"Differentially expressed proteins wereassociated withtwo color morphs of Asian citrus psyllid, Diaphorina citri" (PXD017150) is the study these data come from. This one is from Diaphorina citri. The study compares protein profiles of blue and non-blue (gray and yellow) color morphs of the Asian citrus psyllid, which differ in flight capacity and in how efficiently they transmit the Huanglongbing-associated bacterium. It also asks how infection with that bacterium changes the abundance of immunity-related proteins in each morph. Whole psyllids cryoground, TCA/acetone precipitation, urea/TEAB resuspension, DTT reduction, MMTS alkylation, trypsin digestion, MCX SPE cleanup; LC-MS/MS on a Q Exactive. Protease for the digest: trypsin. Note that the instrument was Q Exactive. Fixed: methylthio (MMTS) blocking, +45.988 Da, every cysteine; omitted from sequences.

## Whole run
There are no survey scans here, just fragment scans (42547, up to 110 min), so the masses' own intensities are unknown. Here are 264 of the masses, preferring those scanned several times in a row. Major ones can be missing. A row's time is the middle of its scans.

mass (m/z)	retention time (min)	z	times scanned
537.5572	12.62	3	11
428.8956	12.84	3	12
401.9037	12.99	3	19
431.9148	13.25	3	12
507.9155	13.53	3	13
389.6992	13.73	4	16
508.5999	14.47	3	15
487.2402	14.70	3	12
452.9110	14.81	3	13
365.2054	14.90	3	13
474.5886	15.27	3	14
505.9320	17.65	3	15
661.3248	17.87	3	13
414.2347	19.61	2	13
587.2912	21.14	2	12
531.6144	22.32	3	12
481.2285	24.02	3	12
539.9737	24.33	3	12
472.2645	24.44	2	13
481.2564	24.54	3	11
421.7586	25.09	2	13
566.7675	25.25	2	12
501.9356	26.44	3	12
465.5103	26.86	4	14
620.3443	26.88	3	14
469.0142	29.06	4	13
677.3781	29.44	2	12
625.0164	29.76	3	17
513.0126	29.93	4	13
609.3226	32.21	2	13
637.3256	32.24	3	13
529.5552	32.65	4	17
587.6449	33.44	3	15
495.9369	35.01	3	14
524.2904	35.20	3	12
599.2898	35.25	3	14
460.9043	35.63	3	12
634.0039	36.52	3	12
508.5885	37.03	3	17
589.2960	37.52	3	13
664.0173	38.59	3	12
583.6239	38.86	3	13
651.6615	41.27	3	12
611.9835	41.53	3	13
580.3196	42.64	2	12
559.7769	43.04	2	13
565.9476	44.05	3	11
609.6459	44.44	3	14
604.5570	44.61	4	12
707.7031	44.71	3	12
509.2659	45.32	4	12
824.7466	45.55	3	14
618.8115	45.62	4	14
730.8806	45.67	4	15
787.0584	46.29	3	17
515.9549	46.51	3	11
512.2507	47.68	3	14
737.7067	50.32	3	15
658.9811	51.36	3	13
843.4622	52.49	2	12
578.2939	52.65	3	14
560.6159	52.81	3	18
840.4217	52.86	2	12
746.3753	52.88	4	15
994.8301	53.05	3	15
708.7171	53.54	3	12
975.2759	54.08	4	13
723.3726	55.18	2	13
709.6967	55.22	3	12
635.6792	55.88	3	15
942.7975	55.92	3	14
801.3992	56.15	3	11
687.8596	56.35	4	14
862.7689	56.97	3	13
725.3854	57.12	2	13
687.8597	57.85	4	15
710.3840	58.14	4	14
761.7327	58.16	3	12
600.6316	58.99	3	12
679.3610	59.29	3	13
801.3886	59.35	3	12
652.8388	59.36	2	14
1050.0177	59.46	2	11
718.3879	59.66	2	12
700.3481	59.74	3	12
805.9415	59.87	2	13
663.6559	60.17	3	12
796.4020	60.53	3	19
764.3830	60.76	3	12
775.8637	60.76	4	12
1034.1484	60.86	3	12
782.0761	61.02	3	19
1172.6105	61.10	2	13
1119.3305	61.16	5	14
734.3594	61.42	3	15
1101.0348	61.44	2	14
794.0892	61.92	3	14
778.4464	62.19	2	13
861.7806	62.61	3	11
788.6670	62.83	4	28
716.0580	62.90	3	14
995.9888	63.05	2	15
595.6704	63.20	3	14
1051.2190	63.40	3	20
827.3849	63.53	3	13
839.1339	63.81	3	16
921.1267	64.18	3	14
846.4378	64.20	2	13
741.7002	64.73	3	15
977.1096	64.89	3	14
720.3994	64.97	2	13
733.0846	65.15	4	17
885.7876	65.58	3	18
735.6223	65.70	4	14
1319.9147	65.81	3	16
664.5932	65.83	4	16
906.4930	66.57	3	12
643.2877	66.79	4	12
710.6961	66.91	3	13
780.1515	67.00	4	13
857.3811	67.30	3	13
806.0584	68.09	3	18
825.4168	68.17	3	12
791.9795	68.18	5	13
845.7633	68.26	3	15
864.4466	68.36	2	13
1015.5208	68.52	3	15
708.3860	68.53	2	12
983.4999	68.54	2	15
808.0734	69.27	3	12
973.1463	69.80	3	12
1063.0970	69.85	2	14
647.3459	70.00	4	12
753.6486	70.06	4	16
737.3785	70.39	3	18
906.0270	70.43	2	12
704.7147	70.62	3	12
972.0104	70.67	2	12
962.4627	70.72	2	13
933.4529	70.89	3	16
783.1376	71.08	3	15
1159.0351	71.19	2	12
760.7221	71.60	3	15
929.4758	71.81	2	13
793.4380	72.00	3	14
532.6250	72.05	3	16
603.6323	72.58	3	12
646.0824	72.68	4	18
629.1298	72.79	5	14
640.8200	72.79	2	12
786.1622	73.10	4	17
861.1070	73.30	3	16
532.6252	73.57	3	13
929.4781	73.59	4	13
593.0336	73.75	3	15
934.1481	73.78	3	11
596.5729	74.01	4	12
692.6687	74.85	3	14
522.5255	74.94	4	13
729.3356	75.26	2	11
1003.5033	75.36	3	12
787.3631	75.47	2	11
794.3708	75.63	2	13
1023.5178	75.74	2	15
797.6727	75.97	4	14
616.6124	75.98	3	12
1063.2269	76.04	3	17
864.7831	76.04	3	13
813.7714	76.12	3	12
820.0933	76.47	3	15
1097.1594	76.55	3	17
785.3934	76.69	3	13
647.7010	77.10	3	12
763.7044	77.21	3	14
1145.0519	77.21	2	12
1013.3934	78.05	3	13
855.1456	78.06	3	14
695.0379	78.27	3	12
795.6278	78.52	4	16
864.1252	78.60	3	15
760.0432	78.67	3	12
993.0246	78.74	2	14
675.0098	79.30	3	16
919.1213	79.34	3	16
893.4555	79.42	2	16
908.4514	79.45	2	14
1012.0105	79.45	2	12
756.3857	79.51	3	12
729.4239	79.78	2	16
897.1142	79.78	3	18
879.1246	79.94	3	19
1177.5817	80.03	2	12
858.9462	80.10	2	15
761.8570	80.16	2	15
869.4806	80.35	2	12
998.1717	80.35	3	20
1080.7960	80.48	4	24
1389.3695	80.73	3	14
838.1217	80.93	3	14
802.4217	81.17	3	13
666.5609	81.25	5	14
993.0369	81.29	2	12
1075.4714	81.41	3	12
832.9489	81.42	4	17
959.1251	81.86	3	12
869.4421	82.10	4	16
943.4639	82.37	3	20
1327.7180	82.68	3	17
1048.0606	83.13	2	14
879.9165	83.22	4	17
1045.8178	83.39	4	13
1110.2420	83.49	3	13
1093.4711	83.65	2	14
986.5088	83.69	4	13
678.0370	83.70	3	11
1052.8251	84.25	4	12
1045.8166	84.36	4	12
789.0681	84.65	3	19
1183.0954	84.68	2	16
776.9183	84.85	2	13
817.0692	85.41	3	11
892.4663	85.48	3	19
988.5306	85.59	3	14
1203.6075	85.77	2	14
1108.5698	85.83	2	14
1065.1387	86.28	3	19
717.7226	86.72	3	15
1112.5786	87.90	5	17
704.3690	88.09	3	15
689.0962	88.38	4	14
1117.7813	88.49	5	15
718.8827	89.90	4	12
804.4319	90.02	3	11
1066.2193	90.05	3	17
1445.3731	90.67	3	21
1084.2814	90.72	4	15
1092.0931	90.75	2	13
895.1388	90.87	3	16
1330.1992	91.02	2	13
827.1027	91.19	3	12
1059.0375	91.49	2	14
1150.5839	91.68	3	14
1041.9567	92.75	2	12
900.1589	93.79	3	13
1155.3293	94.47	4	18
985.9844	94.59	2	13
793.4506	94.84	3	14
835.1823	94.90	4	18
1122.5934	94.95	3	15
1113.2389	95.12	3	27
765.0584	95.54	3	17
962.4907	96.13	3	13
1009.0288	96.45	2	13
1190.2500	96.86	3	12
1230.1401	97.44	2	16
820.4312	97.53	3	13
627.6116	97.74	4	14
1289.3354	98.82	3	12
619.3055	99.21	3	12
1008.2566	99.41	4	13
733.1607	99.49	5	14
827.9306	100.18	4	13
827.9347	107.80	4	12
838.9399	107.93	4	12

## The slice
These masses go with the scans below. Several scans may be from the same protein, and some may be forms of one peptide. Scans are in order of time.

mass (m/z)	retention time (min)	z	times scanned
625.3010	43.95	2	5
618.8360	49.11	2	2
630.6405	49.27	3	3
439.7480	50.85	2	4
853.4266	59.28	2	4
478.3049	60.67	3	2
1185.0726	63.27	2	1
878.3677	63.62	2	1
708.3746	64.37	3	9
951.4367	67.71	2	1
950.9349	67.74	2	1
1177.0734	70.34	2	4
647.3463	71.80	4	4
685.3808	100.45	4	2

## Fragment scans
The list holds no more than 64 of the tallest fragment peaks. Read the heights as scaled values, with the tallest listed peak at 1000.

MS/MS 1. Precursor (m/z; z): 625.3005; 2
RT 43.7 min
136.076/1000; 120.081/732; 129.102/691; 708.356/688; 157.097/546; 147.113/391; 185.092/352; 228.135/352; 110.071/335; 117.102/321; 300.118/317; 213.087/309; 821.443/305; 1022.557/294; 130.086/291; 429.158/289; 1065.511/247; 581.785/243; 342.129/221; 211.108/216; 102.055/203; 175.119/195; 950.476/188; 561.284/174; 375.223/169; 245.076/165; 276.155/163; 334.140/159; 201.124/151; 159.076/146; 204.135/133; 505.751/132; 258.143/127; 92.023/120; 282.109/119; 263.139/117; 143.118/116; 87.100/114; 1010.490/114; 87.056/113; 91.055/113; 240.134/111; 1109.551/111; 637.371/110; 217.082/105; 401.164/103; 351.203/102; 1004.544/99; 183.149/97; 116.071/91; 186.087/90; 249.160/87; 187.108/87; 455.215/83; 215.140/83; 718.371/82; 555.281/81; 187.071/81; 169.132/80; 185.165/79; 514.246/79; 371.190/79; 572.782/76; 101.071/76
Possible sequences:
#1 SPDEIFADVEK | almost certain, 99%
Source protein: Adenylate kinase isoenzyme 1-like (LOC103520645, A0A1S3DKY6)
Ions assigned:
136.076/1000 ?; 120.081/732 imm F; 129.102/691 y1-H2O; 708.356/688 y6; 157.097/546 a2; 147.113/391 y1; 185.092/352 b2; 228.135/352 ?; 110.071/335 ?; 117.102/321 ?; 300.118/317 b3; 213.087/309 internal PD; 821.443/305 y7; 1022.557/294 ?; 130.086/291 y1-NH3; 429.158/289 b4; 1065.511/247 y9; 581.785/243 y10^2; 342.129/221 internal PDE; 211.108/216 ?; 102.055/203 imm E; 175.119/195 ?; 950.476/188 y8; 561.284/174 y5; 375.223/169 y3; 245.076/165 internal DE; 276.155/163 y2; 334.140/159 internal FAD; 201.124/151 ?; 159.076/146 internal AD-CO; 204.135/133 ?; 505.751/132 ?; 258.143/127 y2-H2O; 92.023/120 ?; 282.109/119 b3-H2O; 263.139/117 ?; 143.118/116 ?; 87.100/114 ?; 1010.490/114 ?; 87.056/113 ?; 91.055/113 ?; 240.134/111 ?; 1109.551/111 ?; 637.371/110 ?; 217.082/105 internal DE-CO; 401.164/103 a4; 351.203/102 ?; 1004.544/99 ?; 183.149/97 ?; 116.071/91 ?; 186.087/90 ?; 249.160/87 ?; 187.108/87 ?; 455.215/83 internal PDEI; 215.140/83 ?; 718.371/82 ?; 555.281/81 ?; 187.071/81 internal AD; 169.132/80 ?; 185.165/79 ?; 514.246/79 ?; 371.190/79 ?; 572.782/76 y10-H2O^2; 101.071/76 ?

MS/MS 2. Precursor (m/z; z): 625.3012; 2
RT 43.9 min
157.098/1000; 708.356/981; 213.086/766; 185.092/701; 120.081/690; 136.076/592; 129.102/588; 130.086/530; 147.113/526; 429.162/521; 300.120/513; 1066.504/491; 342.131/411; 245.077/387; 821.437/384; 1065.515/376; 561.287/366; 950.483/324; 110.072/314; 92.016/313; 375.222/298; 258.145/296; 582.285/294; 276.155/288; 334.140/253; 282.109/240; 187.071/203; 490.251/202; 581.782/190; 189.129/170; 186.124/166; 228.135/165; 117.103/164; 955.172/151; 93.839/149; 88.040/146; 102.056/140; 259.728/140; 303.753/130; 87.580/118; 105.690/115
The same precursor as scan 1 and at about the same time. The peaks in common include that scan's y2, y3, y5, y6, y7, y8, y9 and y10^2.
Possible sequences:
#1 SPDEIFADVEK | almost certain, 99%
Source protein: Adenylate kinase isoenzyme 1-like (LOC103520645, A0A1S3DKY6)
Ions assigned:
157.098/1000 a2; 708.356/981 y6; 213.086/766 internal PD; 185.092/701 b2; 120.081/690 imm F; 136.076/592 ?; 129.102/588 y1-H2O; 130.086/530 y1-NH3; 147.113/526 y1; 429.162/521 b4; 300.120/513 b3; 1066.504/491 ?; 342.131/411 internal PDE; 245.077/387 internal DE; 821.437/384 y7; 1065.515/376 y9; 561.287/366 y5; 950.483/324 y8; 110.072/314 ?; 92.016/313 ?; 375.222/298 y3; 258.145/296 y2-H2O; 582.285/294 ?; 276.155/288 y2; 334.140/253 internal FAD; 282.109/240 b3-H2O; 187.071/203 internal AD; 490.251/202 y4; 581.782/190 y10^2; 189.129/170 ?; 186.124/166 ?; 228.135/165 ?; 117.103/164 ?; 955.172/151 ?; 93.839/149 ?; 88.040/146 imm D; 102.056/140 imm E; 259.728/140 ?; 303.753/130 ?; 87.580/118 ?; 105.690/115 ?

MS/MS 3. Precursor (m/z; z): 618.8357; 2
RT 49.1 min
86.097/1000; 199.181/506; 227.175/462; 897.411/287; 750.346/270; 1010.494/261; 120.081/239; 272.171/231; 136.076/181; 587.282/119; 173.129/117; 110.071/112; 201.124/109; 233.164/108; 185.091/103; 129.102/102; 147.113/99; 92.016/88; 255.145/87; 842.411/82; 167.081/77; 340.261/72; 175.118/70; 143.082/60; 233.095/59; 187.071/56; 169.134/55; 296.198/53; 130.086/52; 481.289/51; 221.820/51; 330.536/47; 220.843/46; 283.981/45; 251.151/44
Possible sequences:
#1 LIIFYGEEPR | almost certain, 99%
Source protein: Uncharacterized protein LOC103521674 (LOC103521674, A0A3Q0JG41)
Ions assigned:
86.097/1000 imm L/I; 199.181/506 a2; 227.175/462 b2; 897.411/287 y7; 750.346/270 y6; 1010.494/261 y8; 120.081/239 imm F; 272.171/231 y2; 136.076/181 imm Y; 587.282/119 y5; 173.129/117 ?; 110.071/112 ?; 201.124/109 ?; 233.164/108 ?; 185.091/103 ?; 129.102/102 ?; 147.113/99 ?; 92.016/88 ?; 255.145/87 y2-NH3; 842.411/82 ?; 167.081/77 ?; 340.261/72 b3; 175.118/70 y1; 143.082/60 ?; 233.095/59 ?; 187.071/56 internal GE; 169.134/55 ?; 296.198/53 ?; 130.086/52 ?; 481.289/51 ?; 221.820/51 ?; 330.536/47 ?; 220.843/46 ?; 283.981/45 ?; 251.151/44 ?

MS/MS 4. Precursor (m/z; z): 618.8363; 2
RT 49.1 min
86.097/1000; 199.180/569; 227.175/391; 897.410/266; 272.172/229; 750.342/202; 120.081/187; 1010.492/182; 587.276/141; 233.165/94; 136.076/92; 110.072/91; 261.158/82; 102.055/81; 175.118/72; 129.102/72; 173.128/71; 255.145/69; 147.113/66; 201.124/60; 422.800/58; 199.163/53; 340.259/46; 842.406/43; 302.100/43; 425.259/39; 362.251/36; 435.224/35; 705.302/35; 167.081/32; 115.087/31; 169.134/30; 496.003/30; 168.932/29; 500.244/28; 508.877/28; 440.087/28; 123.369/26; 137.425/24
The same precursor as scan 3 and at about the same time. The peaks in common include that scan's b2, b3, y1, y2, y5, y6, y7 and y8.
Possible sequences:
#1 LIIFYGEEPR | almost certain, 99%
Source protein: Uncharacterized protein LOC103521674 (LOC103521674, A0A3Q0JG41)
Ions assigned:
86.097/1000 imm L/I; 199.180/569 a2; 227.175/391 b2; 897.410/266 y7; 272.172/229 y2; 750.342/202 y6; 120.081/187 imm F; 1010.492/182 y8; 587.276/141 y5; 233.165/94 internal IF-CO; 136.076/92 imm Y; 110.072/91 ?; 261.158/82 internal IF; 102.055/81 imm E; 175.118/72 y1; 129.102/72 ?; 173.128/71 ?; 255.145/69 y2-NH3; 147.113/66 ?; 201.124/60 ?; 422.800/58 ?; 199.163/53 ?; 340.259/46 b3; 842.406/43 ?; 302.100/43 ?; 425.259/39 ?; 362.251/36 ?; 435.224/35 ?; 705.302/35 ?; 167.081/32 ?; 115.087/31 ?; 169.134/30 ?; 496.003/30 ?; 168.932/29 ?; 500.244/28 ?; 508.877/28 ?; 440.087/28 ?; 123.369/26 ?; 137.425/24 ?

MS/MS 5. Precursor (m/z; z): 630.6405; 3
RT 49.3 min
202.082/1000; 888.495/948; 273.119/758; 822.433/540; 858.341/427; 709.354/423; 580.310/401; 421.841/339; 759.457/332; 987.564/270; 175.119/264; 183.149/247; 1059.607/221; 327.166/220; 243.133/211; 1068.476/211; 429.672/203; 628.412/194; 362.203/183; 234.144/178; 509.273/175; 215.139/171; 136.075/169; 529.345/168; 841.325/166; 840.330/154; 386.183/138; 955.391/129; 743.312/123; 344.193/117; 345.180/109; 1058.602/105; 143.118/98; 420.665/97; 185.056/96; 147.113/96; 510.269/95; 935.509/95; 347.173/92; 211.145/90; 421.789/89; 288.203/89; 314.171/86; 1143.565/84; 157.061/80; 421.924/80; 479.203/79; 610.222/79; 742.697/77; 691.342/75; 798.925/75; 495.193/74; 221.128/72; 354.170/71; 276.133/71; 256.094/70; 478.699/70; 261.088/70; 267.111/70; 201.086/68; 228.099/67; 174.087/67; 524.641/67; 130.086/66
Possible sequences:
#1 TFHENNDPILEAFQSK | almost certain, 99%
Source protein: Adenylate kinase isoenzyme 1-like (LOC103520645, A0A1S3DKY6)
Ions assigned:
202.082/1000 ?; 888.495/948 ?; 273.119/758 ?; 822.433/540 y7; 858.341/427 b7; 709.354/423 y6; 580.310/401 y5; 421.841/339 ?; 759.457/332 ?; 987.564/270 ?; 175.119/264 ?; 183.149/247 ?; 1059.607/221 ?; 327.166/220 ?; 243.133/211 ?; 1068.476/211 b9; 429.672/203 b7^2; 628.412/194 ?; 362.203/183 y3; 234.144/178 y2; 509.273/175 y4; 215.139/171 ?; 136.075/169 ?; 529.345/168 ?; 841.325/166 ?; 840.330/154 b7-H2O; 386.183/138 b3; 955.391/129 b8; 743.312/123 b6; 344.193/117 y3-H2O; 345.180/109 y3-NH3; 1058.602/105 ?; 143.118/98 ?; 420.665/97 b7-H2O^2; 185.056/96 ?; 147.113/96 y1; 510.269/95 ?; 935.509/95 y8; 347.173/92 internal AFQ; 211.145/90 ?; 421.789/89 ?; 288.203/89 ?; 314.171/86 internal LEA; 1143.565/84 ?; 157.061/80 ?; 421.924/80 ?; 479.203/79 ?; 610.222/79 ?; 742.697/77 ?; 691.342/75 y6-H2O; 798.925/75 ?; 495.193/74 internal HENN; 221.128/72 a2; 354.170/71 ?; 276.133/71 ?; 256.094/70 ?; 478.699/70 ?; 261.088/70 ?; 267.111/70 ?; 201.086/68 ?; 228.099/67 ?; 174.087/67 ?; 524.641/67 ?; 130.086/66 y1-NH3

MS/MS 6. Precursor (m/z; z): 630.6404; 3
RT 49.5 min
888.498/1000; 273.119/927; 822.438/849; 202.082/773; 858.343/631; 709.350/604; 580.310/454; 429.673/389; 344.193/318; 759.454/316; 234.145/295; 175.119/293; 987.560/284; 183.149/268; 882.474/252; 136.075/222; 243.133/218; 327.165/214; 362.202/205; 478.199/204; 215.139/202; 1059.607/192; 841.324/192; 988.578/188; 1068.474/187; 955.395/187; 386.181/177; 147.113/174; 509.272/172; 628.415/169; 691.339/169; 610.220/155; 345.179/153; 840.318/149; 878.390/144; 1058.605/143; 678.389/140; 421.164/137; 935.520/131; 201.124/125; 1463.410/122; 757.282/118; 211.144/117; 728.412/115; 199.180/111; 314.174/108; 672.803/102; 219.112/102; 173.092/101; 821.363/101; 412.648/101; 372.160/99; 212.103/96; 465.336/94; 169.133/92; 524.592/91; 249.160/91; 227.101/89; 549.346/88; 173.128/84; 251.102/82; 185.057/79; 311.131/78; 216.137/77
The same precursor as scan 5 and at about the same time. The peaks in common include scan 5's y1, y2, y3, y4, y5, y6, y7 and y8.
Possible sequences:
#1 TFHENNDPILEAFQSK | almost certain, 99%
Source protein: Adenylate kinase isoenzyme 1-like (LOC103520645, A0A1S3DKY6)
Ions assigned:
888.498/1000 ?; 273.119/927 ?; 822.438/849 y7; 202.082/773 ?; 858.343/631 b7; 709.350/604 y6; 580.310/454 y5; 429.673/389 b7^2; 344.193/318 y3-H2O; 759.454/316 ?; 234.145/295 y2; 175.119/293 ?; 987.560/284 ?; 183.149/268 internal PI-CO; 882.474/252 ?; 136.075/222 ?; 243.133/218 internal LE; 327.165/214 ?; 362.202/205 y3; 478.199/204 b8^2; 215.139/202 internal LE-CO; 1059.607/192 ?; 841.324/192 ?; 988.578/188 ?; 1068.474/187 b9; 955.395/187 b8; 386.181/177 b3; 147.113/174 y1; 509.272/172 y4; 628.415/169 ?; 691.339/169 y6-H2O; 610.220/155 ?; 345.179/153 y3-NH3; 840.318/149 b7-H2O; 878.390/144 ?; 1058.605/143 ?; 678.389/140 ?; 421.164/137 b7-NH3^2; 935.520/131 y8; 201.124/125 ?; 1463.410/122 ?; 757.282/118 ?; 211.144/117 internal PI; 728.412/115 ?; 199.180/111 ?; 314.174/108 internal LEA; 672.803/102 ?; 219.112/102 internal AF; 173.092/101 y3-NH3^2; 821.363/101 ?; 412.648/101 ?; 372.160/99 b6^2; 212.103/96 ?; 465.336/94 ?; 169.133/92 ?; 524.592/91 ?; 249.160/91 ?; 227.101/89 ?; 549.346/88 ?; 173.128/84 ?; 251.102/82 ?; 185.057/79 ?; 311.131/78 ?; 216.137/77 y2-H2O

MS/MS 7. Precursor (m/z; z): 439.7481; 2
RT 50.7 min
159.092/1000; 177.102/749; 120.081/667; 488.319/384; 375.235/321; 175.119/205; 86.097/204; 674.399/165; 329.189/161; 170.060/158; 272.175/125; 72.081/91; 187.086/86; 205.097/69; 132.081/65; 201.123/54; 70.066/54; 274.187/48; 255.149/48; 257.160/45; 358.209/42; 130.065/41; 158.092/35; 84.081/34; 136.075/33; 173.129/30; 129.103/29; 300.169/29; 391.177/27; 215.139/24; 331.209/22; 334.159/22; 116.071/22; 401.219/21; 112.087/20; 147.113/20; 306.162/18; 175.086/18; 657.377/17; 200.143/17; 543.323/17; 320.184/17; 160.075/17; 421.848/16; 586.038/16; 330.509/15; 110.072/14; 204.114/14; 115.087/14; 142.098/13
Possible sequences:
#1 GFWITVR | almost certain, 99%
Source protein: C3 and PZP-like alpha-2-macroglobulin domain-containing protein 8 isoform X1 (LOC103523696, A0A1S3DS32)
Ions assigned:
159.092/1000 imm W; 177.102/749 a2; 120.081/667 imm F; 488.319/384 y4; 375.235/321 y3; 175.119/205 y1; 86.097/204 imm L/I; 674.399/165 y5; 329.189/161 y5-NH3^2; 170.060/158 ?; 272.175/125 internal WI-CO; 72.081/91 imm V; 187.086/86 b2-H2O; 205.097/69 b2; 132.081/65 ?; 201.123/54 internal TV; 70.066/54 ?; 274.187/48 y2; 255.149/48 ?; 257.160/45 y2-NH3; 358.209/42 y3-NH3; 130.065/41 ?; 158.092/35 y1-NH3; 84.081/34 ?; 136.075/33 ?; 173.129/30 internal TV-CO; 129.103/29 ?; 300.169/29 internal WI; 391.177/27 b3; 215.139/24 internal IT; 331.209/22 ?; 334.159/22 ?; 116.071/22 ?; 401.219/21 internal WIT; 112.087/20 imm R-NH3; 147.113/20 ?; 306.162/18 ?; 175.086/18 ?; 657.377/17 y5-NH3; 200.143/17 ?; 543.323/17 ?; 320.184/17 ?; 160.075/17 ?; 421.848/16 ?; 586.038/16 ?; 330.509/15 ?; 110.072/14 ?; 204.114/14 ?; 115.087/14 ?; 142.098/13 ?

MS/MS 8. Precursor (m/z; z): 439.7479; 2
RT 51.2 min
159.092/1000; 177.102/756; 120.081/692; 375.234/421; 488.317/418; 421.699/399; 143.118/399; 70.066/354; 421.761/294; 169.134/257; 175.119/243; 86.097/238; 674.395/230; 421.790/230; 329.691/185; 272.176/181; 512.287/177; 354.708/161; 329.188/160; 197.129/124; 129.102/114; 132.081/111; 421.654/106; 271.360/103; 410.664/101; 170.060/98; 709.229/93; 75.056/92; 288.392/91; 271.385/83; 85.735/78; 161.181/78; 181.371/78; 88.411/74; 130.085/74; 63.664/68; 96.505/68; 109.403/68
The same precursor as scan 7. Shared peaks include that scan's y1, y3, y4 and y5.
Possible sequences:
#1 GFWITVR | highly likely, 95%
Source protein: C3 and PZP-like alpha-2-macroglobulin domain-containing protein 8 isoform X1 (LOC103523696, A0A1S3DS32)
Ions assigned:
159.092/1000 imm W; 177.102/756 a2; 120.081/692 imm F; 375.234/421 y3; 488.317/418 y4; 421.699/399 ?; 143.118/399 ?; 70.066/354 ?; 421.761/294 ?; 169.134/257 ?; 175.119/243 y1; 86.097/238 imm L/I; 674.395/230 y5; 421.790/230 ?; 329.691/185 ?; 272.176/181 ?; 512.287/177 ?; 354.708/161 ?; 329.188/160 y5-NH3^2; 197.129/124 ?; 129.102/114 ?; 132.081/111 ?; 421.654/106 ?; 271.360/103 ?; 410.664/101 ?; 170.060/98 ?; 709.229/93 ?; 75.056/92 ?; 288.392/91 ?; 271.385/83 ?; 85.735/78 ?; 161.181/78 ?; 181.371/78 ?; 88.411/74 ?; 130.085/74 ?; 63.664/68 ?; 96.505/68 ?; 109.403/68 ?

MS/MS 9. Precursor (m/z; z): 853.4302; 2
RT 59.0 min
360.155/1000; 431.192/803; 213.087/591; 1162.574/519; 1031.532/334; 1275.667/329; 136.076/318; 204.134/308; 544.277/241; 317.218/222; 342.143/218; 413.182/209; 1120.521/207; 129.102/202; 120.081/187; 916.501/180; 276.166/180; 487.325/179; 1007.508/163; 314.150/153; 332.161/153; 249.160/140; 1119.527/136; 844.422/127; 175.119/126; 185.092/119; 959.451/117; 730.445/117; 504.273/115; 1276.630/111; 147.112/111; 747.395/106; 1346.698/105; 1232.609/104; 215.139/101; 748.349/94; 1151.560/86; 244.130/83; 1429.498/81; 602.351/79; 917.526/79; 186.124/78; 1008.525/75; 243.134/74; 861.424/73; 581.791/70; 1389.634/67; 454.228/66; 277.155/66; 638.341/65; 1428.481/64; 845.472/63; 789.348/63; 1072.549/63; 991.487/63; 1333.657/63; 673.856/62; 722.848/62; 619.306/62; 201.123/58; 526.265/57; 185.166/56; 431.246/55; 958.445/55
Possible sequences: no confident match

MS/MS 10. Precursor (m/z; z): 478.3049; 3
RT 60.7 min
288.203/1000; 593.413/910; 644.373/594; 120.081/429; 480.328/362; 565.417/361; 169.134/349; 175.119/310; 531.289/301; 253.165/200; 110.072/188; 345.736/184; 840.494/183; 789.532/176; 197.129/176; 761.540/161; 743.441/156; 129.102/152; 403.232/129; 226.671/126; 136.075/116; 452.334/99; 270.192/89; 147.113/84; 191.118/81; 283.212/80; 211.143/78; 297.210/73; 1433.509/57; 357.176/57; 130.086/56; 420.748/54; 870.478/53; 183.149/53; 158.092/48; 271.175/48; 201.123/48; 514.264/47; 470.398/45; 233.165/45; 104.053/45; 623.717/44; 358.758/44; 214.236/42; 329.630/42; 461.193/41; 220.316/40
Possible sequences:
#1 IRPLLPVLQDIR | almost certain, 99%
Source protein: Uncharacterized protein LOC103521674 (LOC103521674, A0A3Q0JG41)
Ions assigned:
288.203/1000 y2; 593.413/910 b5; 644.373/594 y5; 120.081/429 ?; 480.328/362 b4; 565.417/361 a5; 169.134/349 internal PV-CO; 175.119/310 y1; 531.289/301 y4; 253.165/200 b2-NH3; 110.072/188 ?; 345.736/184 b6^2; 840.494/183 y7; 789.532/176 b7; 197.129/176 internal PV; 761.540/161 a7; 743.441/156 y6; 129.102/152 ?; 403.232/129 y3; 226.671/126 ?; 136.075/116 ?; 452.334/99 a4; 270.192/89 b2; 147.113/84 ?; 191.118/81 ?; 283.212/80 ?; 211.143/78 internal PL; 297.210/73 b5^2; 1433.509/57 ?; 357.176/57 internal LQD; 130.086/56 ?; 420.748/54 y7^2; 870.478/53 ?; 183.149/53 internal PL-CO; 158.092/48 y1-NH3; 271.175/48 y2-NH3; 201.123/48 ?; 514.264/47 y4-NH3; 470.398/45 ?; 233.165/45 ?; 104.053/45 ?; 623.717/44 ?; 358.758/44 ?; 214.236/42 ?; 329.630/42 ?; 461.193/41 ?; 220.316/40 ?

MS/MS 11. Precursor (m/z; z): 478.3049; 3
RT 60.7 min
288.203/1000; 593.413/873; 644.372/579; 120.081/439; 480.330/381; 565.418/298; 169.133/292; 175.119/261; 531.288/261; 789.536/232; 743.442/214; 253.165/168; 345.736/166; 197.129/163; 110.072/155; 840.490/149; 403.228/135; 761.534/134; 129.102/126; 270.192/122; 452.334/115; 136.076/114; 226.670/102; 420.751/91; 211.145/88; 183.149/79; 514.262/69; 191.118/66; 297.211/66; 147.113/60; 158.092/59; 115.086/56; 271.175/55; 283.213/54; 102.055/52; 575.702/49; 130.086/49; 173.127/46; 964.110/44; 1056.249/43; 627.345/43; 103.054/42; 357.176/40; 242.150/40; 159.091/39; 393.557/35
The same precursor as scan 10 and at about the same time. Recurring here: that scan's y1, y2, y3, y4, y5, y6, y7 and y7^2.
Possible sequences:
#1 IRPLLPVLQDIR | almost certain, 99%
Source protein: Uncharacterized protein LOC103521674 (LOC103521674, A0A3Q0JG41)
Ions assigned:
288.203/1000 y2; 593.413/873 b5; 644.372/579 y5; 120.081/439 ?; 480.330/381 b4; 565.418/298 a5; 169.133/292 internal PV-CO; 175.119/261 y1; 531.288/261 y4; 789.536/232 b7; 743.442/214 y6; 253.165/168 b2-NH3; 345.736/166 b6^2; 197.129/163 internal PV; 110.072/155 ?; 840.490/149 y7; 403.228/135 y3; 761.534/134 a7; 129.102/126 ?; 270.192/122 b2; 452.334/115 a4; 136.076/114 ?; 226.670/102 ?; 420.751/91 y7^2; 211.145/88 internal PL; 183.149/79 internal PL-CO; 514.262/69 y4-NH3; 191.118/66 ?; 297.211/66 b5^2; 147.113/60 ?; 158.092/59 y1-NH3; 115.086/56 ?; 271.175/55 y2-NH3; 283.213/54 ?; 102.055/52 ?; 575.702/49 ?; 130.086/49 ?; 173.127/46 ?; 964.110/44 ?; 1056.249/43 ?; 627.345/43 y5-NH3; 103.054/42 ?; 357.176/40 internal LQD; 242.150/40 internal LQ; 159.091/39 ?; 393.557/35 ?

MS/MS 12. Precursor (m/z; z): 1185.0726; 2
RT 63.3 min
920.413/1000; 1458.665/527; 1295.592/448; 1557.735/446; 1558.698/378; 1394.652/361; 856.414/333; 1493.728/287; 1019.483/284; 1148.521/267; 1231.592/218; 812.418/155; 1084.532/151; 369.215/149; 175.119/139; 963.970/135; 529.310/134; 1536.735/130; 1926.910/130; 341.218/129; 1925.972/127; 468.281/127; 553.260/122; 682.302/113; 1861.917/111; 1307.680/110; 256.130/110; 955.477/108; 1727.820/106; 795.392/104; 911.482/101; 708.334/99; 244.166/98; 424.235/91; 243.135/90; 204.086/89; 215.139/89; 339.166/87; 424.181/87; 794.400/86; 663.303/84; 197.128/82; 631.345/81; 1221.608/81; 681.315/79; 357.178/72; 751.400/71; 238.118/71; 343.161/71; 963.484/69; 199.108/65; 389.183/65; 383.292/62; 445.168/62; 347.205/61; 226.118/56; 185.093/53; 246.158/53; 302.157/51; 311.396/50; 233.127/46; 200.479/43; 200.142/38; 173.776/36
Possible sequences:
#1 EINSPTGIVYFEVPDDVM[+15.9949]TAR | almost certain, 99%
Source protein: Adenylate kinase isoenzyme 1-like (LOC103520645, A0A1S3DKY6)
Ions assigned:
920.413/1000 y8; 1458.665/527 y12; 1295.592/448 y11; 1557.735/446 y13; 1558.698/378 ?; 1394.652/361 y12-CH4SO; 856.414/333 y8-CH4SO; 1493.728/287 y13-CH4SO; 1019.483/284 y9; 1148.521/267 y10; 1231.592/218 y11-CH4SO; 812.418/155 b8; 1084.532/151 y10-CH4SO; 369.215/149 internal PTGI; 175.119/139 y1; 963.970/135 ?; 529.310/134 y5-CH4SO; 1536.735/130 ?; 1926.910/130 ?; 341.218/129 ?; 1925.972/127 ?; 468.281/127 internal PTGIV; 553.260/122 ?; 682.302/113 b7-NH3; 1861.917/111 ?; 1307.680/110 ?; 256.130/110 internal PTG; 955.477/108 ?; 1727.820/106 y15; 795.392/104 b8-NH3; 911.482/101 b9; 708.334/99 y6; 244.166/98 ?; 424.235/91 ?; 243.135/90 b2; 204.086/89 ?; 215.139/89 a2; 339.166/87 b3-H2O; 424.181/87 ?; 794.400/86 b8-H2O; 663.303/84 ?; 197.128/82 internal VP; 631.345/81 internal PTGIVY; 1221.608/81 b11; 681.315/79 b7-H2O; 357.178/72 b3; 751.400/71 ?; 238.118/71 internal PTG-H2O; 343.161/71 internal SPTG; 963.484/69 y17^2; 199.108/65 internal PT; 389.183/65 ?; 383.292/62 ?; 445.168/62 ?; 347.205/61 y3; 226.118/56 ?; 185.093/53 internal SP; 246.158/53 y2; 302.157/51 ?; 311.396/50 ?; 233.127/46 ?; 200.479/43 ?; 200.142/38 ?; 173.776/36 ?

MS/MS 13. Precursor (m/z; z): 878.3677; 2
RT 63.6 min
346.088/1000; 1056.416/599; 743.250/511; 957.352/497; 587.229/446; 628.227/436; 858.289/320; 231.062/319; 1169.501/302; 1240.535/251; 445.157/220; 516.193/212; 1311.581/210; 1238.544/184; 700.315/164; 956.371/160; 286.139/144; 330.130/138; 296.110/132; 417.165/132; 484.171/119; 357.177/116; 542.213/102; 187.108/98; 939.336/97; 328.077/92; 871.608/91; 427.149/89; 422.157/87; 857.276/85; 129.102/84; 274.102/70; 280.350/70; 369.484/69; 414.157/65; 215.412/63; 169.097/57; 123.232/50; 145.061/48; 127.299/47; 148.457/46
Possible sequences: no reliable match

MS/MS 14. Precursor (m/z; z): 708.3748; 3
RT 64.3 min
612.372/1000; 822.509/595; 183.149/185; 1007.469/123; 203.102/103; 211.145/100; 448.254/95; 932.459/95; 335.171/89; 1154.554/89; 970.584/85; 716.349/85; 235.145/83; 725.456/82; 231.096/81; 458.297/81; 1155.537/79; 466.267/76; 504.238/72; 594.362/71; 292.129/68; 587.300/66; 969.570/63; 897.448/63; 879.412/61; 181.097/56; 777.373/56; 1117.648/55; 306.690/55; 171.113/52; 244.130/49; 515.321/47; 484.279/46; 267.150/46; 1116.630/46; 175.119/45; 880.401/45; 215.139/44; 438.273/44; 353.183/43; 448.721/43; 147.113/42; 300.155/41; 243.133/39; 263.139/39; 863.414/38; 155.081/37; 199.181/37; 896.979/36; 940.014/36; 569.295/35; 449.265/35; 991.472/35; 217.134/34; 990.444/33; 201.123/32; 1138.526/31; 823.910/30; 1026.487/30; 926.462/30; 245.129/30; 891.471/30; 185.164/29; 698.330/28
Possible sequences:
#1 TEDKLEYQFFPLPGPTLK | almost certain, 99%
Source protein: C3 and PZP-like alpha-2-macroglobulin domain-containing protein 8 isoform X1 (LOC103523696, A0A1S3DS32)
Ions assigned:
612.372/1000 y6; 822.509/595 y8; 183.149/185 internal PL-CO; 1007.469/123 b8; 203.102/103 a2; 211.145/100 internal PL; 448.254/95 ?; 932.459/95 b16^2; 335.171/89 ?; 1154.554/89 ?; 970.584/85 ?; 716.349/85 b6; 235.145/83 ?; 725.456/82 y7; 231.096/81 b2; 458.297/81 y4; 1155.537/79 ?; 466.267/76 internal PGPTL; 504.238/72 b8^2; 594.362/71 y6-H2O; 292.129/68 internal YQ; 587.300/66 b5; 969.570/63 y9; 897.448/63 ?; 879.412/61 b7; 181.097/56 ?; 777.373/56 ?; 1117.648/55 ?; 306.690/55 y6^2; 171.113/52 ?; 244.130/49 internal DK; 515.321/47 y5; 484.279/46 ?; 267.150/46 ?; 1116.630/46 ?; 175.119/45 ?; 880.401/45 ?; 215.139/44 internal TL; 438.273/44 ?; 353.183/43 internal PGPT; 448.721/43 ?; 147.113/42 y1; 300.155/41 ?; 243.133/39 internal LE; 263.139/39 ?; 863.414/38 ?; 155.081/37 internal PG; 199.181/37 ?; 896.979/36 ?; 940.014/36 ?; 569.295/35 b5-H2O; 449.265/35 ?; 991.472/35 ?; 217.134/34 internal FP-CO; 990.444/33 b8-NH3; 201.123/32 ?; 1138.526/31 ?; 823.910/30 ?; 1026.487/30 ?; 926.462/30 ?; 245.129/30 internal FP; 891.471/30 ?; 185.164/29 ?; 698.330/28 b6-H2O

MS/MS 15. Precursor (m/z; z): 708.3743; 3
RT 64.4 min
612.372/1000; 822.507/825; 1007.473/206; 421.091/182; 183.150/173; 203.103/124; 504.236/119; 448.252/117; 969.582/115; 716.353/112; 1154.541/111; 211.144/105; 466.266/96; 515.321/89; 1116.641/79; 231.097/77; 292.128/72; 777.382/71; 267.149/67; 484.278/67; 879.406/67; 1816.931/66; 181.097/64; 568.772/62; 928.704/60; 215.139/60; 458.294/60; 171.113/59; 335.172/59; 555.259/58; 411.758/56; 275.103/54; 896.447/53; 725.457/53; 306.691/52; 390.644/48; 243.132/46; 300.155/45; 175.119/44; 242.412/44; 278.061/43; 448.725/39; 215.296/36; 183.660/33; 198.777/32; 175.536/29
Same precursor as scan 14 and at about the same time. The peaks in common include scan 14's b8^2, y4, y5, y6, y6^2, y7, y8 and y9.
Possible sequences:
#1 TEDKLEYQFFPLPGPTLK | almost certain, 99%
Source protein: C3 and PZP-like alpha-2-macroglobulin domain-containing protein 8 isoform X1 (LOC103523696, A0A1S3DS32)
Ions assigned:
612.372/1000 y6; 822.507/825 y8; 1007.473/206 b8; 421.091/182 ?; 183.150/173 internal PL-CO; 203.103/124 a2; 504.236/119 b8^2; 448.252/117 ?; 969.582/115 y9; 716.353/112 b6; 1154.541/111 b9; 211.144/105 internal PL; 466.266/96 internal PGPTL; 515.321/89 y5; 1116.641/79 y10; 231.097/77 b2; 292.128/72 internal YQ; 777.382/71 ?; 267.149/67 ?; 484.278/67 ?; 879.406/67 b7; 1816.931/66 ?; 181.097/64 ?; 568.772/62 b9-H2O^2; 928.704/60 ?; 215.139/60 internal TL; 458.294/60 y4; 171.113/59 ?; 335.172/59 ?; 555.259/58 ?; 411.758/56 y8^2; 275.103/54 ?; 896.447/53 ?; 725.457/53 y7; 306.691/52 y6^2; 390.644/48 ?; 243.132/46 internal LE; 300.155/45 ?; 175.119/44 ?; 242.412/44 ?; 278.061/43 ?; 448.725/39 ?; 215.296/36 ?; 183.660/33 ?; 198.777/32 ?; 175.536/29 ?

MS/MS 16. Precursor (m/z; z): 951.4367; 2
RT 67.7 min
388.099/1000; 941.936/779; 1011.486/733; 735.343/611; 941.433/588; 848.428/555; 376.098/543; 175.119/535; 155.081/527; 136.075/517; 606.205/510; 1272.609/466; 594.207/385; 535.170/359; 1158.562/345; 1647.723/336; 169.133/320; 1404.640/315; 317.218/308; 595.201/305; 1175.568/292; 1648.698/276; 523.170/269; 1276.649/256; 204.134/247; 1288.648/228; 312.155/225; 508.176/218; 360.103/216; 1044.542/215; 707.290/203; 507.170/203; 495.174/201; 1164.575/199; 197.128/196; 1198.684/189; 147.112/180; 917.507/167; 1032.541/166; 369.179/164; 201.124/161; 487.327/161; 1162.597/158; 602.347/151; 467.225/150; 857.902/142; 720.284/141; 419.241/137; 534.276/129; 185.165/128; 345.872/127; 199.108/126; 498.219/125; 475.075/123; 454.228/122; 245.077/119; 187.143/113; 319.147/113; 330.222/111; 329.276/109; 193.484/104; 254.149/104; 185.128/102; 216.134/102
Possible sequences:
#1 GPVDEMNFYISNDMIR at M+1 | almost certain, 99%
Source protein: Uncharacterized protein LOC103521674 (LOC103521674, A0A3Q0JG41)
Ions assigned:
388.099/1000 ?; 941.936/779 parent-H2O^2; 1011.486/733 y8; 735.343/611 y6; 941.433/588 ?; 848.428/555 y7; 376.098/543 ?; 175.119/535 y1; 155.081/527 b2; 136.075/517 imm Y; 606.205/510 ?; 1272.609/466 y10; 594.207/385 ?; 535.170/359 ?; 1158.562/345 y9; 1647.723/336 y13; 169.133/320 ?; 1404.640/315 ?; 317.218/308 ?; 595.201/305 ?; 1175.568/292 ?; 1648.698/276 ?; 523.170/269 ?; 1276.649/256 ?; 204.134/247 ?; 1288.648/228 ?; 312.155/225 internal PVD; 508.176/218 ?; 360.103/216 ?; 1044.542/215 ?; 707.290/203 ?; 507.170/203 ?; 495.174/201 ?; 1164.575/199 ?; 197.128/196 ?; 1198.684/189 ?; 147.112/180 ?; 917.507/167 ?; 1032.541/166 ?; 369.179/164 b4; 201.124/161 ?; 487.327/161 ?; 1162.597/158 ?; 602.347/151 ?; 467.225/150 ?; 857.902/142 ?; 720.284/141 ?; 419.241/137 y3; 534.276/129 y4; 185.165/128 ?; 345.872/127 ?; 199.108/126 ?; 498.219/125 b5; 475.075/123 ?; 454.228/122 ?; 245.077/119 ?; 187.143/113 ?; 319.147/113 ?; 330.222/111 ?; 329.276/109 ?; 193.484/104 ?; 254.149/104 b3; 185.128/102 ?; 216.134/102 ?

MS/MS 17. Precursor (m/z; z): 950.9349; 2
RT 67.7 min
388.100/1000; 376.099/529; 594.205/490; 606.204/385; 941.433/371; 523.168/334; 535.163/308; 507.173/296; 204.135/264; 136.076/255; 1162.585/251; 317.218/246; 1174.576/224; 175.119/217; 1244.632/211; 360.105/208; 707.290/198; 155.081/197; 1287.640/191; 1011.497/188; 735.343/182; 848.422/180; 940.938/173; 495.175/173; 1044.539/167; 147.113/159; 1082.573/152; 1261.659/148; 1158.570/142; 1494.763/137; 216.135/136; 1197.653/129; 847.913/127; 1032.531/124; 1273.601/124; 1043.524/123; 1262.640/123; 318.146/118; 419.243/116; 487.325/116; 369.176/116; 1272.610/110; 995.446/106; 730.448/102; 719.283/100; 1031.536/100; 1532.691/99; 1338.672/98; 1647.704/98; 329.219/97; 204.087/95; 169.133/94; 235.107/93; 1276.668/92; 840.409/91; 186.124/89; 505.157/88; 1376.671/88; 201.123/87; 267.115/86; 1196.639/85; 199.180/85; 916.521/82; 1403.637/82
Possible sequences:
#1 GPVDEMNFYISNDMIR | almost certain, 99%
Source protein: Uncharacterized protein LOC103521674 (LOC103521674, A0A3Q0JG41)
Ions assigned:
388.100/1000 ?; 376.099/529 ?; 594.205/490 ?; 606.204/385 ?; 941.433/371 ?; 523.168/334 ?; 535.163/308 ?; 507.173/296 ?; 204.135/264 ?; 136.076/255 imm Y; 1162.585/251 ?; 317.218/246 ?; 1174.576/224 ?; 175.119/217 y1; 1244.632/211 ?; 360.105/208 ?; 707.290/198 ?; 155.081/197 b2; 1287.640/191 ?; 1011.497/188 y8; 735.343/182 y6; 848.422/180 y7; 940.938/173 ?; 495.175/173 ?; 1044.539/167 ?; 147.113/159 ?; 1082.573/152 ?; 1261.659/148 ?; 1158.570/142 y9; 1494.763/137 ?; 216.135/136 ?; 1197.653/129 ?; 847.913/127 ?; 1032.531/124 ?; 1273.601/124 ?; 1043.524/123 ?; 1262.640/123 ?; 318.146/118 ?; 419.243/116 y3; 487.325/116 ?; 369.176/116 b4; 1272.610/110 y10; 995.446/106 ?; 730.448/102 ?; 719.283/100 ?; 1031.536/100 ?; 1532.691/99 y12; 1338.672/98 ?; 1647.704/98 y13; 329.219/97 ?; 204.087/95 ?; 169.133/94 ?; 235.107/93 ?; 1276.668/92 ?; 840.409/91 ?; 186.124/89 ?; 505.157/88 ?; 1376.671/88 ?; 201.123/87 ?; 267.115/86 ?; 1196.639/85 ?; 199.180/85 ?; 916.521/82 ?; 1403.637/82 y11

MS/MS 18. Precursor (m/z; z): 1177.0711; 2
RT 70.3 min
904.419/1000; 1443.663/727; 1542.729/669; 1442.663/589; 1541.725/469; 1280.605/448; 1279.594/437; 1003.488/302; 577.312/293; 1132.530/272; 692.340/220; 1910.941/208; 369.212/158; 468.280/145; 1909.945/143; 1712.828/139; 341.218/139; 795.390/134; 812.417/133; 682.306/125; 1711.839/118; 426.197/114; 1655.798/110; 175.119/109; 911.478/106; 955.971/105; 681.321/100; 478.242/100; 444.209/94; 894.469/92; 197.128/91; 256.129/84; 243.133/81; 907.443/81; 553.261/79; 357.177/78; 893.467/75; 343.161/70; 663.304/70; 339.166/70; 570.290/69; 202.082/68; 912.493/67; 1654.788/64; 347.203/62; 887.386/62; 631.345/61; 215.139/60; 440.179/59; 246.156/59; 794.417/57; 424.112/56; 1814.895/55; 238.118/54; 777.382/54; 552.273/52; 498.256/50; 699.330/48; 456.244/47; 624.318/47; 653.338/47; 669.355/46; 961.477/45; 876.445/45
Against scan 12, the neutral mass is about 16.00 Da lighter. Shared peaks include scan 12's b2, b3, b8, b9, y1, y2 and y3. Moved by the same mass: scan 12's y6 to 692.340, y8 to 904.419, y9 to 1003.488, y10 to 1132.530, y11 to 1279.594.
Possible sequences:
#1 EINSPTGIVYFEVPDDVMTAR | almost certain, 99%
Source protein: Adenylate kinase isoenzyme 1-like (LOC103520645, A0A1S3DKY6)
Ions assigned:
904.419/1000 y8; 1443.663/727 y12 isotope; 1542.729/669 y13 isotope; 1442.663/589 y12; 1541.725/469 y13; 1280.605/448 y11 isotope; 1279.594/437 y11; 1003.488/302 y9; 577.312/293 y5; 1132.530/272 y10; 692.340/220 y6; 1910.941/208 y17 isotope; 369.212/158 internal PTGI; 468.280/145 internal PTGIV; 1909.945/143 y17; 1712.828/139 y15 isotope; 341.218/139 ?; 795.390/134 b8-NH3; 812.417/133 b8; 682.306/125 b7-NH3; 1711.839/118 y15; 426.197/114 b4-H2O; 1655.798/110 ?; 175.119/109 y1; 911.478/106 b9; 955.971/105 ?; 681.321/100 b7-H2O; 478.242/100 y4; 444.209/94 b4; 894.469/92 ?; 197.128/91 internal VP; 256.129/84 internal PTG; 243.133/81 b2; 907.443/81 ?; 553.261/79 ?; 357.177/78 b3; 893.467/75 b9-H2O; 343.161/70 internal SPTG; 663.304/70 ?; 339.166/70 b3-H2O; 570.290/69 ?; 202.082/68 internal NS; 912.493/67 ?; 1654.788/64 ?; 347.203/62 y3; 887.386/62 y8-NH3; 631.345/61 internal PTGIVY; 215.139/60 a2; 440.179/59 internal YFE; 246.156/59 y2; 794.417/57 ?; 424.112/56 ?; 1814.895/55 ?; 238.118/54 internal PTG-H2O; 777.382/54 ?; 552.273/52 ?; 498.256/50 ?; 699.330/48 b7; 456.244/47 ?; 624.318/47 ?; 653.338/47 ?; 669.355/46 ?; 961.477/45 ?; 876.445/45 ?

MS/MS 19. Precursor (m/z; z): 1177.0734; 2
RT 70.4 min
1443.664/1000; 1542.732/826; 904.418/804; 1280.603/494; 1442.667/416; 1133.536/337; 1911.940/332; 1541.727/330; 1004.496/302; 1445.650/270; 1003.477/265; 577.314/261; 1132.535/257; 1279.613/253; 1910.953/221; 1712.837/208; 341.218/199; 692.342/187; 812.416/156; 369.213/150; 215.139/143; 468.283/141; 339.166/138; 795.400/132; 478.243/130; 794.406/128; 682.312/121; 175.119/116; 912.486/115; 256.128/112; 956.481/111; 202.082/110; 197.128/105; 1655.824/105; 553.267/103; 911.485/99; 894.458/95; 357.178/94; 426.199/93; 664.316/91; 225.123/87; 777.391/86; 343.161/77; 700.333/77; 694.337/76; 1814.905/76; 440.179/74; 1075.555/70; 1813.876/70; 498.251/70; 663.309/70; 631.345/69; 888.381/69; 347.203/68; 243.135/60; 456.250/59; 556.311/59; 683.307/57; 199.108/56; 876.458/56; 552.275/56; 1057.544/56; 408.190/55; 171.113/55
Same precursor as scan 18 and at about the same time. The peaks in common include scan 18's y5, y6, y8, y9, y10, y11, y12 and y13.
Possible sequences:
#1 EINSPTGIVYFEVPDDVMTAR | almost certain, 99%
Source protein: Adenylate kinase isoenzyme 1-like (LOC103520645, A0A1S3DKY6)
Ions assigned:
1443.664/1000 ?; 1542.732/826 ?; 904.418/804 y8; 1280.603/494 ?; 1442.667/416 y12; 1133.536/337 y10 isotope; 1911.940/332 ?; 1541.727/330 y13; 1004.496/302 ?; 1445.650/270 ?; 1003.477/265 y9; 577.314/261 y5; 1132.535/257 y10; 1279.613/253 y11; 1910.953/221 ?; 1712.837/208 ?; 341.218/199 ?; 692.342/187 y6; 812.416/156 b8; 369.213/150 internal PTGI; 215.139/143 a2; 468.283/141 internal PTGIV; 339.166/138 b3-H2O; 795.400/132 b8-NH3; 478.243/130 y4; 794.406/128 b8-H2O; 682.312/121 b7-NH3; 175.119/116 y1; 912.486/115 b9 isotope; 256.128/112 internal PTG; 956.481/111 ?; 202.082/110 ?; 197.128/105 ?; 1655.824/105 ?; 553.267/103 ?; 911.485/99 b9; 894.458/95 b9-NH3; 357.178/94 b3; 426.199/93 b4-H2O; 664.316/91 ?; 225.123/87 b2-H2O; 777.391/86 ?; 343.161/77 internal SPTG; 700.333/77 ?; 694.337/76 ?; 1814.905/76 ?; 440.179/74 ?; 1075.555/70 ?; 1813.876/70 ?; 498.251/70 ?; 663.309/70 ?; 631.345/69 internal PTGIVY; 888.381/69 ?; 347.203/68 y3; 243.135/60 b2; 456.250/59 ?; 556.311/59 ?; 683.307/57 ?; 199.108/56 ?; 876.458/56 ?; 552.275/56 ?; 1057.544/56 ?; 408.190/55 ?; 171.113/55 ?

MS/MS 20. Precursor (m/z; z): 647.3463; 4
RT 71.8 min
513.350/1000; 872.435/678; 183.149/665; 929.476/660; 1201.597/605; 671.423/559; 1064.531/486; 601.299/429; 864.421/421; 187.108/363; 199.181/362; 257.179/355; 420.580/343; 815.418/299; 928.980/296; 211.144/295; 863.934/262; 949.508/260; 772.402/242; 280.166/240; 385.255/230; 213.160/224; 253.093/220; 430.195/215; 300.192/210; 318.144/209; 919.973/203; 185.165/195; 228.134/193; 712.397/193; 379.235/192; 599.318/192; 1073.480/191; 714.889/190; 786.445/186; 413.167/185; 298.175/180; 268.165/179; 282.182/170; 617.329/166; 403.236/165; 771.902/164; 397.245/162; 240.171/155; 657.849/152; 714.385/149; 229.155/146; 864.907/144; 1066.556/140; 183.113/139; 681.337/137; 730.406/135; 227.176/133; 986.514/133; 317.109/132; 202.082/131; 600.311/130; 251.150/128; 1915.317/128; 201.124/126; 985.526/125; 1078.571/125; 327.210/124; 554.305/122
Possible sequences: unassigned

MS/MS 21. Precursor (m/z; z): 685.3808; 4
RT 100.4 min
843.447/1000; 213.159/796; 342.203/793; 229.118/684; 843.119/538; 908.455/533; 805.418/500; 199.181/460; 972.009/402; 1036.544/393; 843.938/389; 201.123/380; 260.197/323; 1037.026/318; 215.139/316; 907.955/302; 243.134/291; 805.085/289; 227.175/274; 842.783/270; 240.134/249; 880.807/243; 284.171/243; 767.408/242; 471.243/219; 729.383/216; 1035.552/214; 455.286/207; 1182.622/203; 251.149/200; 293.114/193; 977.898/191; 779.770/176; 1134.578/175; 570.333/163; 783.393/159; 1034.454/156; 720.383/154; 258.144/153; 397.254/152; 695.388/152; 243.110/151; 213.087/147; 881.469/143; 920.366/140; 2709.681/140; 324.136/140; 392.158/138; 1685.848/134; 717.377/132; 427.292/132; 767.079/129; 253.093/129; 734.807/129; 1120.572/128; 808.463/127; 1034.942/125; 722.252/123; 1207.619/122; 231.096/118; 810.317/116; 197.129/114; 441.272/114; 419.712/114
Possible sequences:
#1 VLIDLIEKEFGDLAFPRPDYFLK | highly likely, 90%
Source protein: Uncharacterized protein LOC103521674 (LOC103521674, A0A3Q0JG41)
Ions assigned:
843.447/1000 y14^2; 213.159/796 b2; 342.203/793 internal LID; 229.118/684 ?; 843.119/538 y21^3 isotope; 908.455/533 y15^2 isotope; 805.418/500 y20^3 isotope; 199.181/460 ?; 972.009/402 y16^2; 1036.544/393 y17^2; 843.938/389 b15-NH3^2; 201.123/380 ?; 260.197/323 y2; 1037.026/318 ?; 215.139/316 ?; 907.955/302 y15^2; 243.134/291 ?; 805.085/289 y20^3; 227.175/274 ?; 842.783/270 y21^3; 240.134/249 ?; 880.807/243 ?; 284.171/243 ?; 767.408/242 ?; 471.243/219 internal DLIE; 729.383/216 ?; 1035.552/214 y8; 455.286/207 internal LIDL; 1182.622/203 y9; 251.149/200 ?; 293.114/193 ?; 977.898/191 ?; 779.770/176 ?; 1134.578/175 ?; 570.333/163 y4; 783.393/159 ?; 1034.454/156 ?; 720.383/154 ?; 258.144/153 ?; 397.254/152 ?; 695.388/152 ?; 243.110/151 ?; 213.087/147 ?; 881.469/143 ?; 920.366/140 ?; 2709.681/140 ?; 324.136/140 ?; 392.158/138 ?; 1685.848/134 y14; 717.377/132 ?; 427.292/132 ?; 767.079/129 ?; 253.093/129 ?; 734.807/129 ?; 1120.572/128 ?; 808.463/127 ?; 1034.942/125 ?; 722.252/123 ?; 1207.619/122 ?; 231.096/118 ?; 810.317/116 ?; 197.129/114 ?; 441.272/114 b4; 419.712/114 ?

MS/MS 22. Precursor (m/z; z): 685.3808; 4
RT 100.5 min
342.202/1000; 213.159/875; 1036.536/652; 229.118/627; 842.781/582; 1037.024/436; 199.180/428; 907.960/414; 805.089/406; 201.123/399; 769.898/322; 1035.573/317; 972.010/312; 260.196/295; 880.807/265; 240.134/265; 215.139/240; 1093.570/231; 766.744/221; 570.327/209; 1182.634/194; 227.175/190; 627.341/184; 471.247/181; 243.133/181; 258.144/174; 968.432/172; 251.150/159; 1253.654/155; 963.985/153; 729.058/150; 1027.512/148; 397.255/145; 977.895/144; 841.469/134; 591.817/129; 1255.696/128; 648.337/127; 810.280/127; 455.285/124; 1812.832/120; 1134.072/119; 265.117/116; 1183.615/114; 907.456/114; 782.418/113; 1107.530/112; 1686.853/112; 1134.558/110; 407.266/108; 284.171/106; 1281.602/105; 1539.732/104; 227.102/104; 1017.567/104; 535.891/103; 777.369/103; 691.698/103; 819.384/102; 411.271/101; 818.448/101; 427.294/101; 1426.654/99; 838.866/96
The same precursor as scan 21 and at about the same time. Shared peaks include scan 21's y4, y8, y9, y15^2, y16^2, y17^2, y20^3 and y21^3.
Possible sequences:
#1 VLIDLIEKEFGDLAFPRPDYFLK | highly likely, 90%
Source protein: Uncharacterized protein LOC103521674 (LOC103521674, A0A3Q0JG41)
Ions assigned:
342.202/1000 internal LID; 213.159/875 b2; 1036.536/652 y17^2; 229.118/627 internal ID; 842.781/582 y21^3; 1037.024/436 ?; 199.180/428 internal LI-CO; 907.960/414 y15^2; 805.089/406 y20^3; 201.123/399 internal ID-CO; 769.898/322 y13^2; 1035.573/317 y8; 972.010/312 y16^2; 260.196/295 y2; 880.807/265 ?; 240.134/265 internal EK-H2O; 215.139/240 internal IE-CO; 1093.570/231 ?; 766.744/221 y19^3; 570.327/209 y4; 1182.634/194 y9; 227.175/190 internal LI; 627.341/184 y10^2; 471.247/181 internal DLIE; 243.133/181 internal IE; 258.144/174 internal EK; 968.432/172 ?; 251.150/159 ?; 1253.654/155 y10; 963.985/153 ?; 729.058/150 y18^3; 1027.512/148 y17-H2O^2; 397.255/145 ?; 977.895/144 ?; 841.469/134 ?; 591.817/129 y9^2; 1255.696/128 ?; 648.337/127 y16^3; 810.280/127 ?; 455.285/124 internal LIDL; 1812.832/120 ?; 1134.072/119 ?; 265.117/116 ?; 1183.615/114 ?; 907.456/114 ?; 782.418/113 y6; 1107.530/112 ?; 1686.853/112 ?; 1134.558/110 ?; 407.266/108 y3; 284.171/106 ?; 1281.602/105 ?; 1539.732/104 ?; 227.102/104 ?; 1017.567/104 y8-H2O; 535.891/103 ?; 777.369/103 ?; 691.698/103 ?; 819.384/102 ?; 411.271/101 ?; 818.448/101 ?; 427.294/101 ?; 1426.654/99 ?; 838.866/96 ?

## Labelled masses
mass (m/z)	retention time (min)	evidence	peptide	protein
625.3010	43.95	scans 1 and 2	SPDEIFADVEK	Adenylate kinase isoenzyme 1-like (A0A1S3DKY6)
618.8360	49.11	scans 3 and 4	LIIFYGEEPR	Uncharacterized protein LOC103521674 (A0A3Q0JG41)
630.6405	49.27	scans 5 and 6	TFHENNDPILEAFQSK	Adenylate kinase isoenzyme 1-like (A0A1S3DKY6)
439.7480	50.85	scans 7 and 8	GFWITVR	C3 and PZP-like alpha-2-macroglobulin domain-containing protein 8 isoform X1 (A0A1S3DS32)
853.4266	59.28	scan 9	unknown	-
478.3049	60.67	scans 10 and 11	IRPLLPVLQDIR	Uncharacterized protein LOC103521674 (A0A3Q0JG41)
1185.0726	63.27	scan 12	EINSPTGIVYFEVPDDVM[+15.9949]TAR	Adenylate kinase isoenzyme 1-like (A0A1S3DKY6)
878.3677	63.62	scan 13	unknown	-
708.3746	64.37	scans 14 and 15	TEDKLEYQFFPLPGPTLK	C3 and PZP-like alpha-2-macroglobulin domain-containing protein 8 isoform X1 (A0A1S3DS32)
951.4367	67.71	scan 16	GPVDEMNFYISNDMIR at M+1	Uncharacterized protein LOC103521674 (A0A3Q0JG41)
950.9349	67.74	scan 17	GPVDEMNFYISNDMIR	Uncharacterized protein LOC103521674 (A0A3Q0JG41)
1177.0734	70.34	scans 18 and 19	EINSPTGIVYFEVPDDVMTAR	Adenylate kinase isoenzyme 1-like (A0A1S3DKY6)
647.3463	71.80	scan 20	unknown	-
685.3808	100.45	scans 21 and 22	VLIDLIEKEFGDLAFPRPDYFLK	Uncharacterized protein LOC103521674 (A0A3Q0JG41)

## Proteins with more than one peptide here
- Scans 1, 2, 5, 6, 12, 18 and 19: 3 peptides of Adenylate kinase isoenzyme 1-like (LOC103520645, A0A1S3DKY6). These scans cover residues 36-56, 80-95 and 104-114 of its 123 residues.
- Scans 3, 4, 10, 11, 16, 17, 21 and 22: 4 peptides of Uncharacterized protein LOC103521674 (LOC103521674, A0A3Q0JG41). These scans cover residues 249-276, 306-328 and 342-351 of its 359 residues.
- Scans 7, 8, 14 and 15: 2 peptides of C3 and PZP-like alpha-2-macroglobulin domain-containing protein 8 isoform X1 (LOC103523696, A0A1S3DS32). These scans cover residues 10-27 and 90-96 of its 207 residues.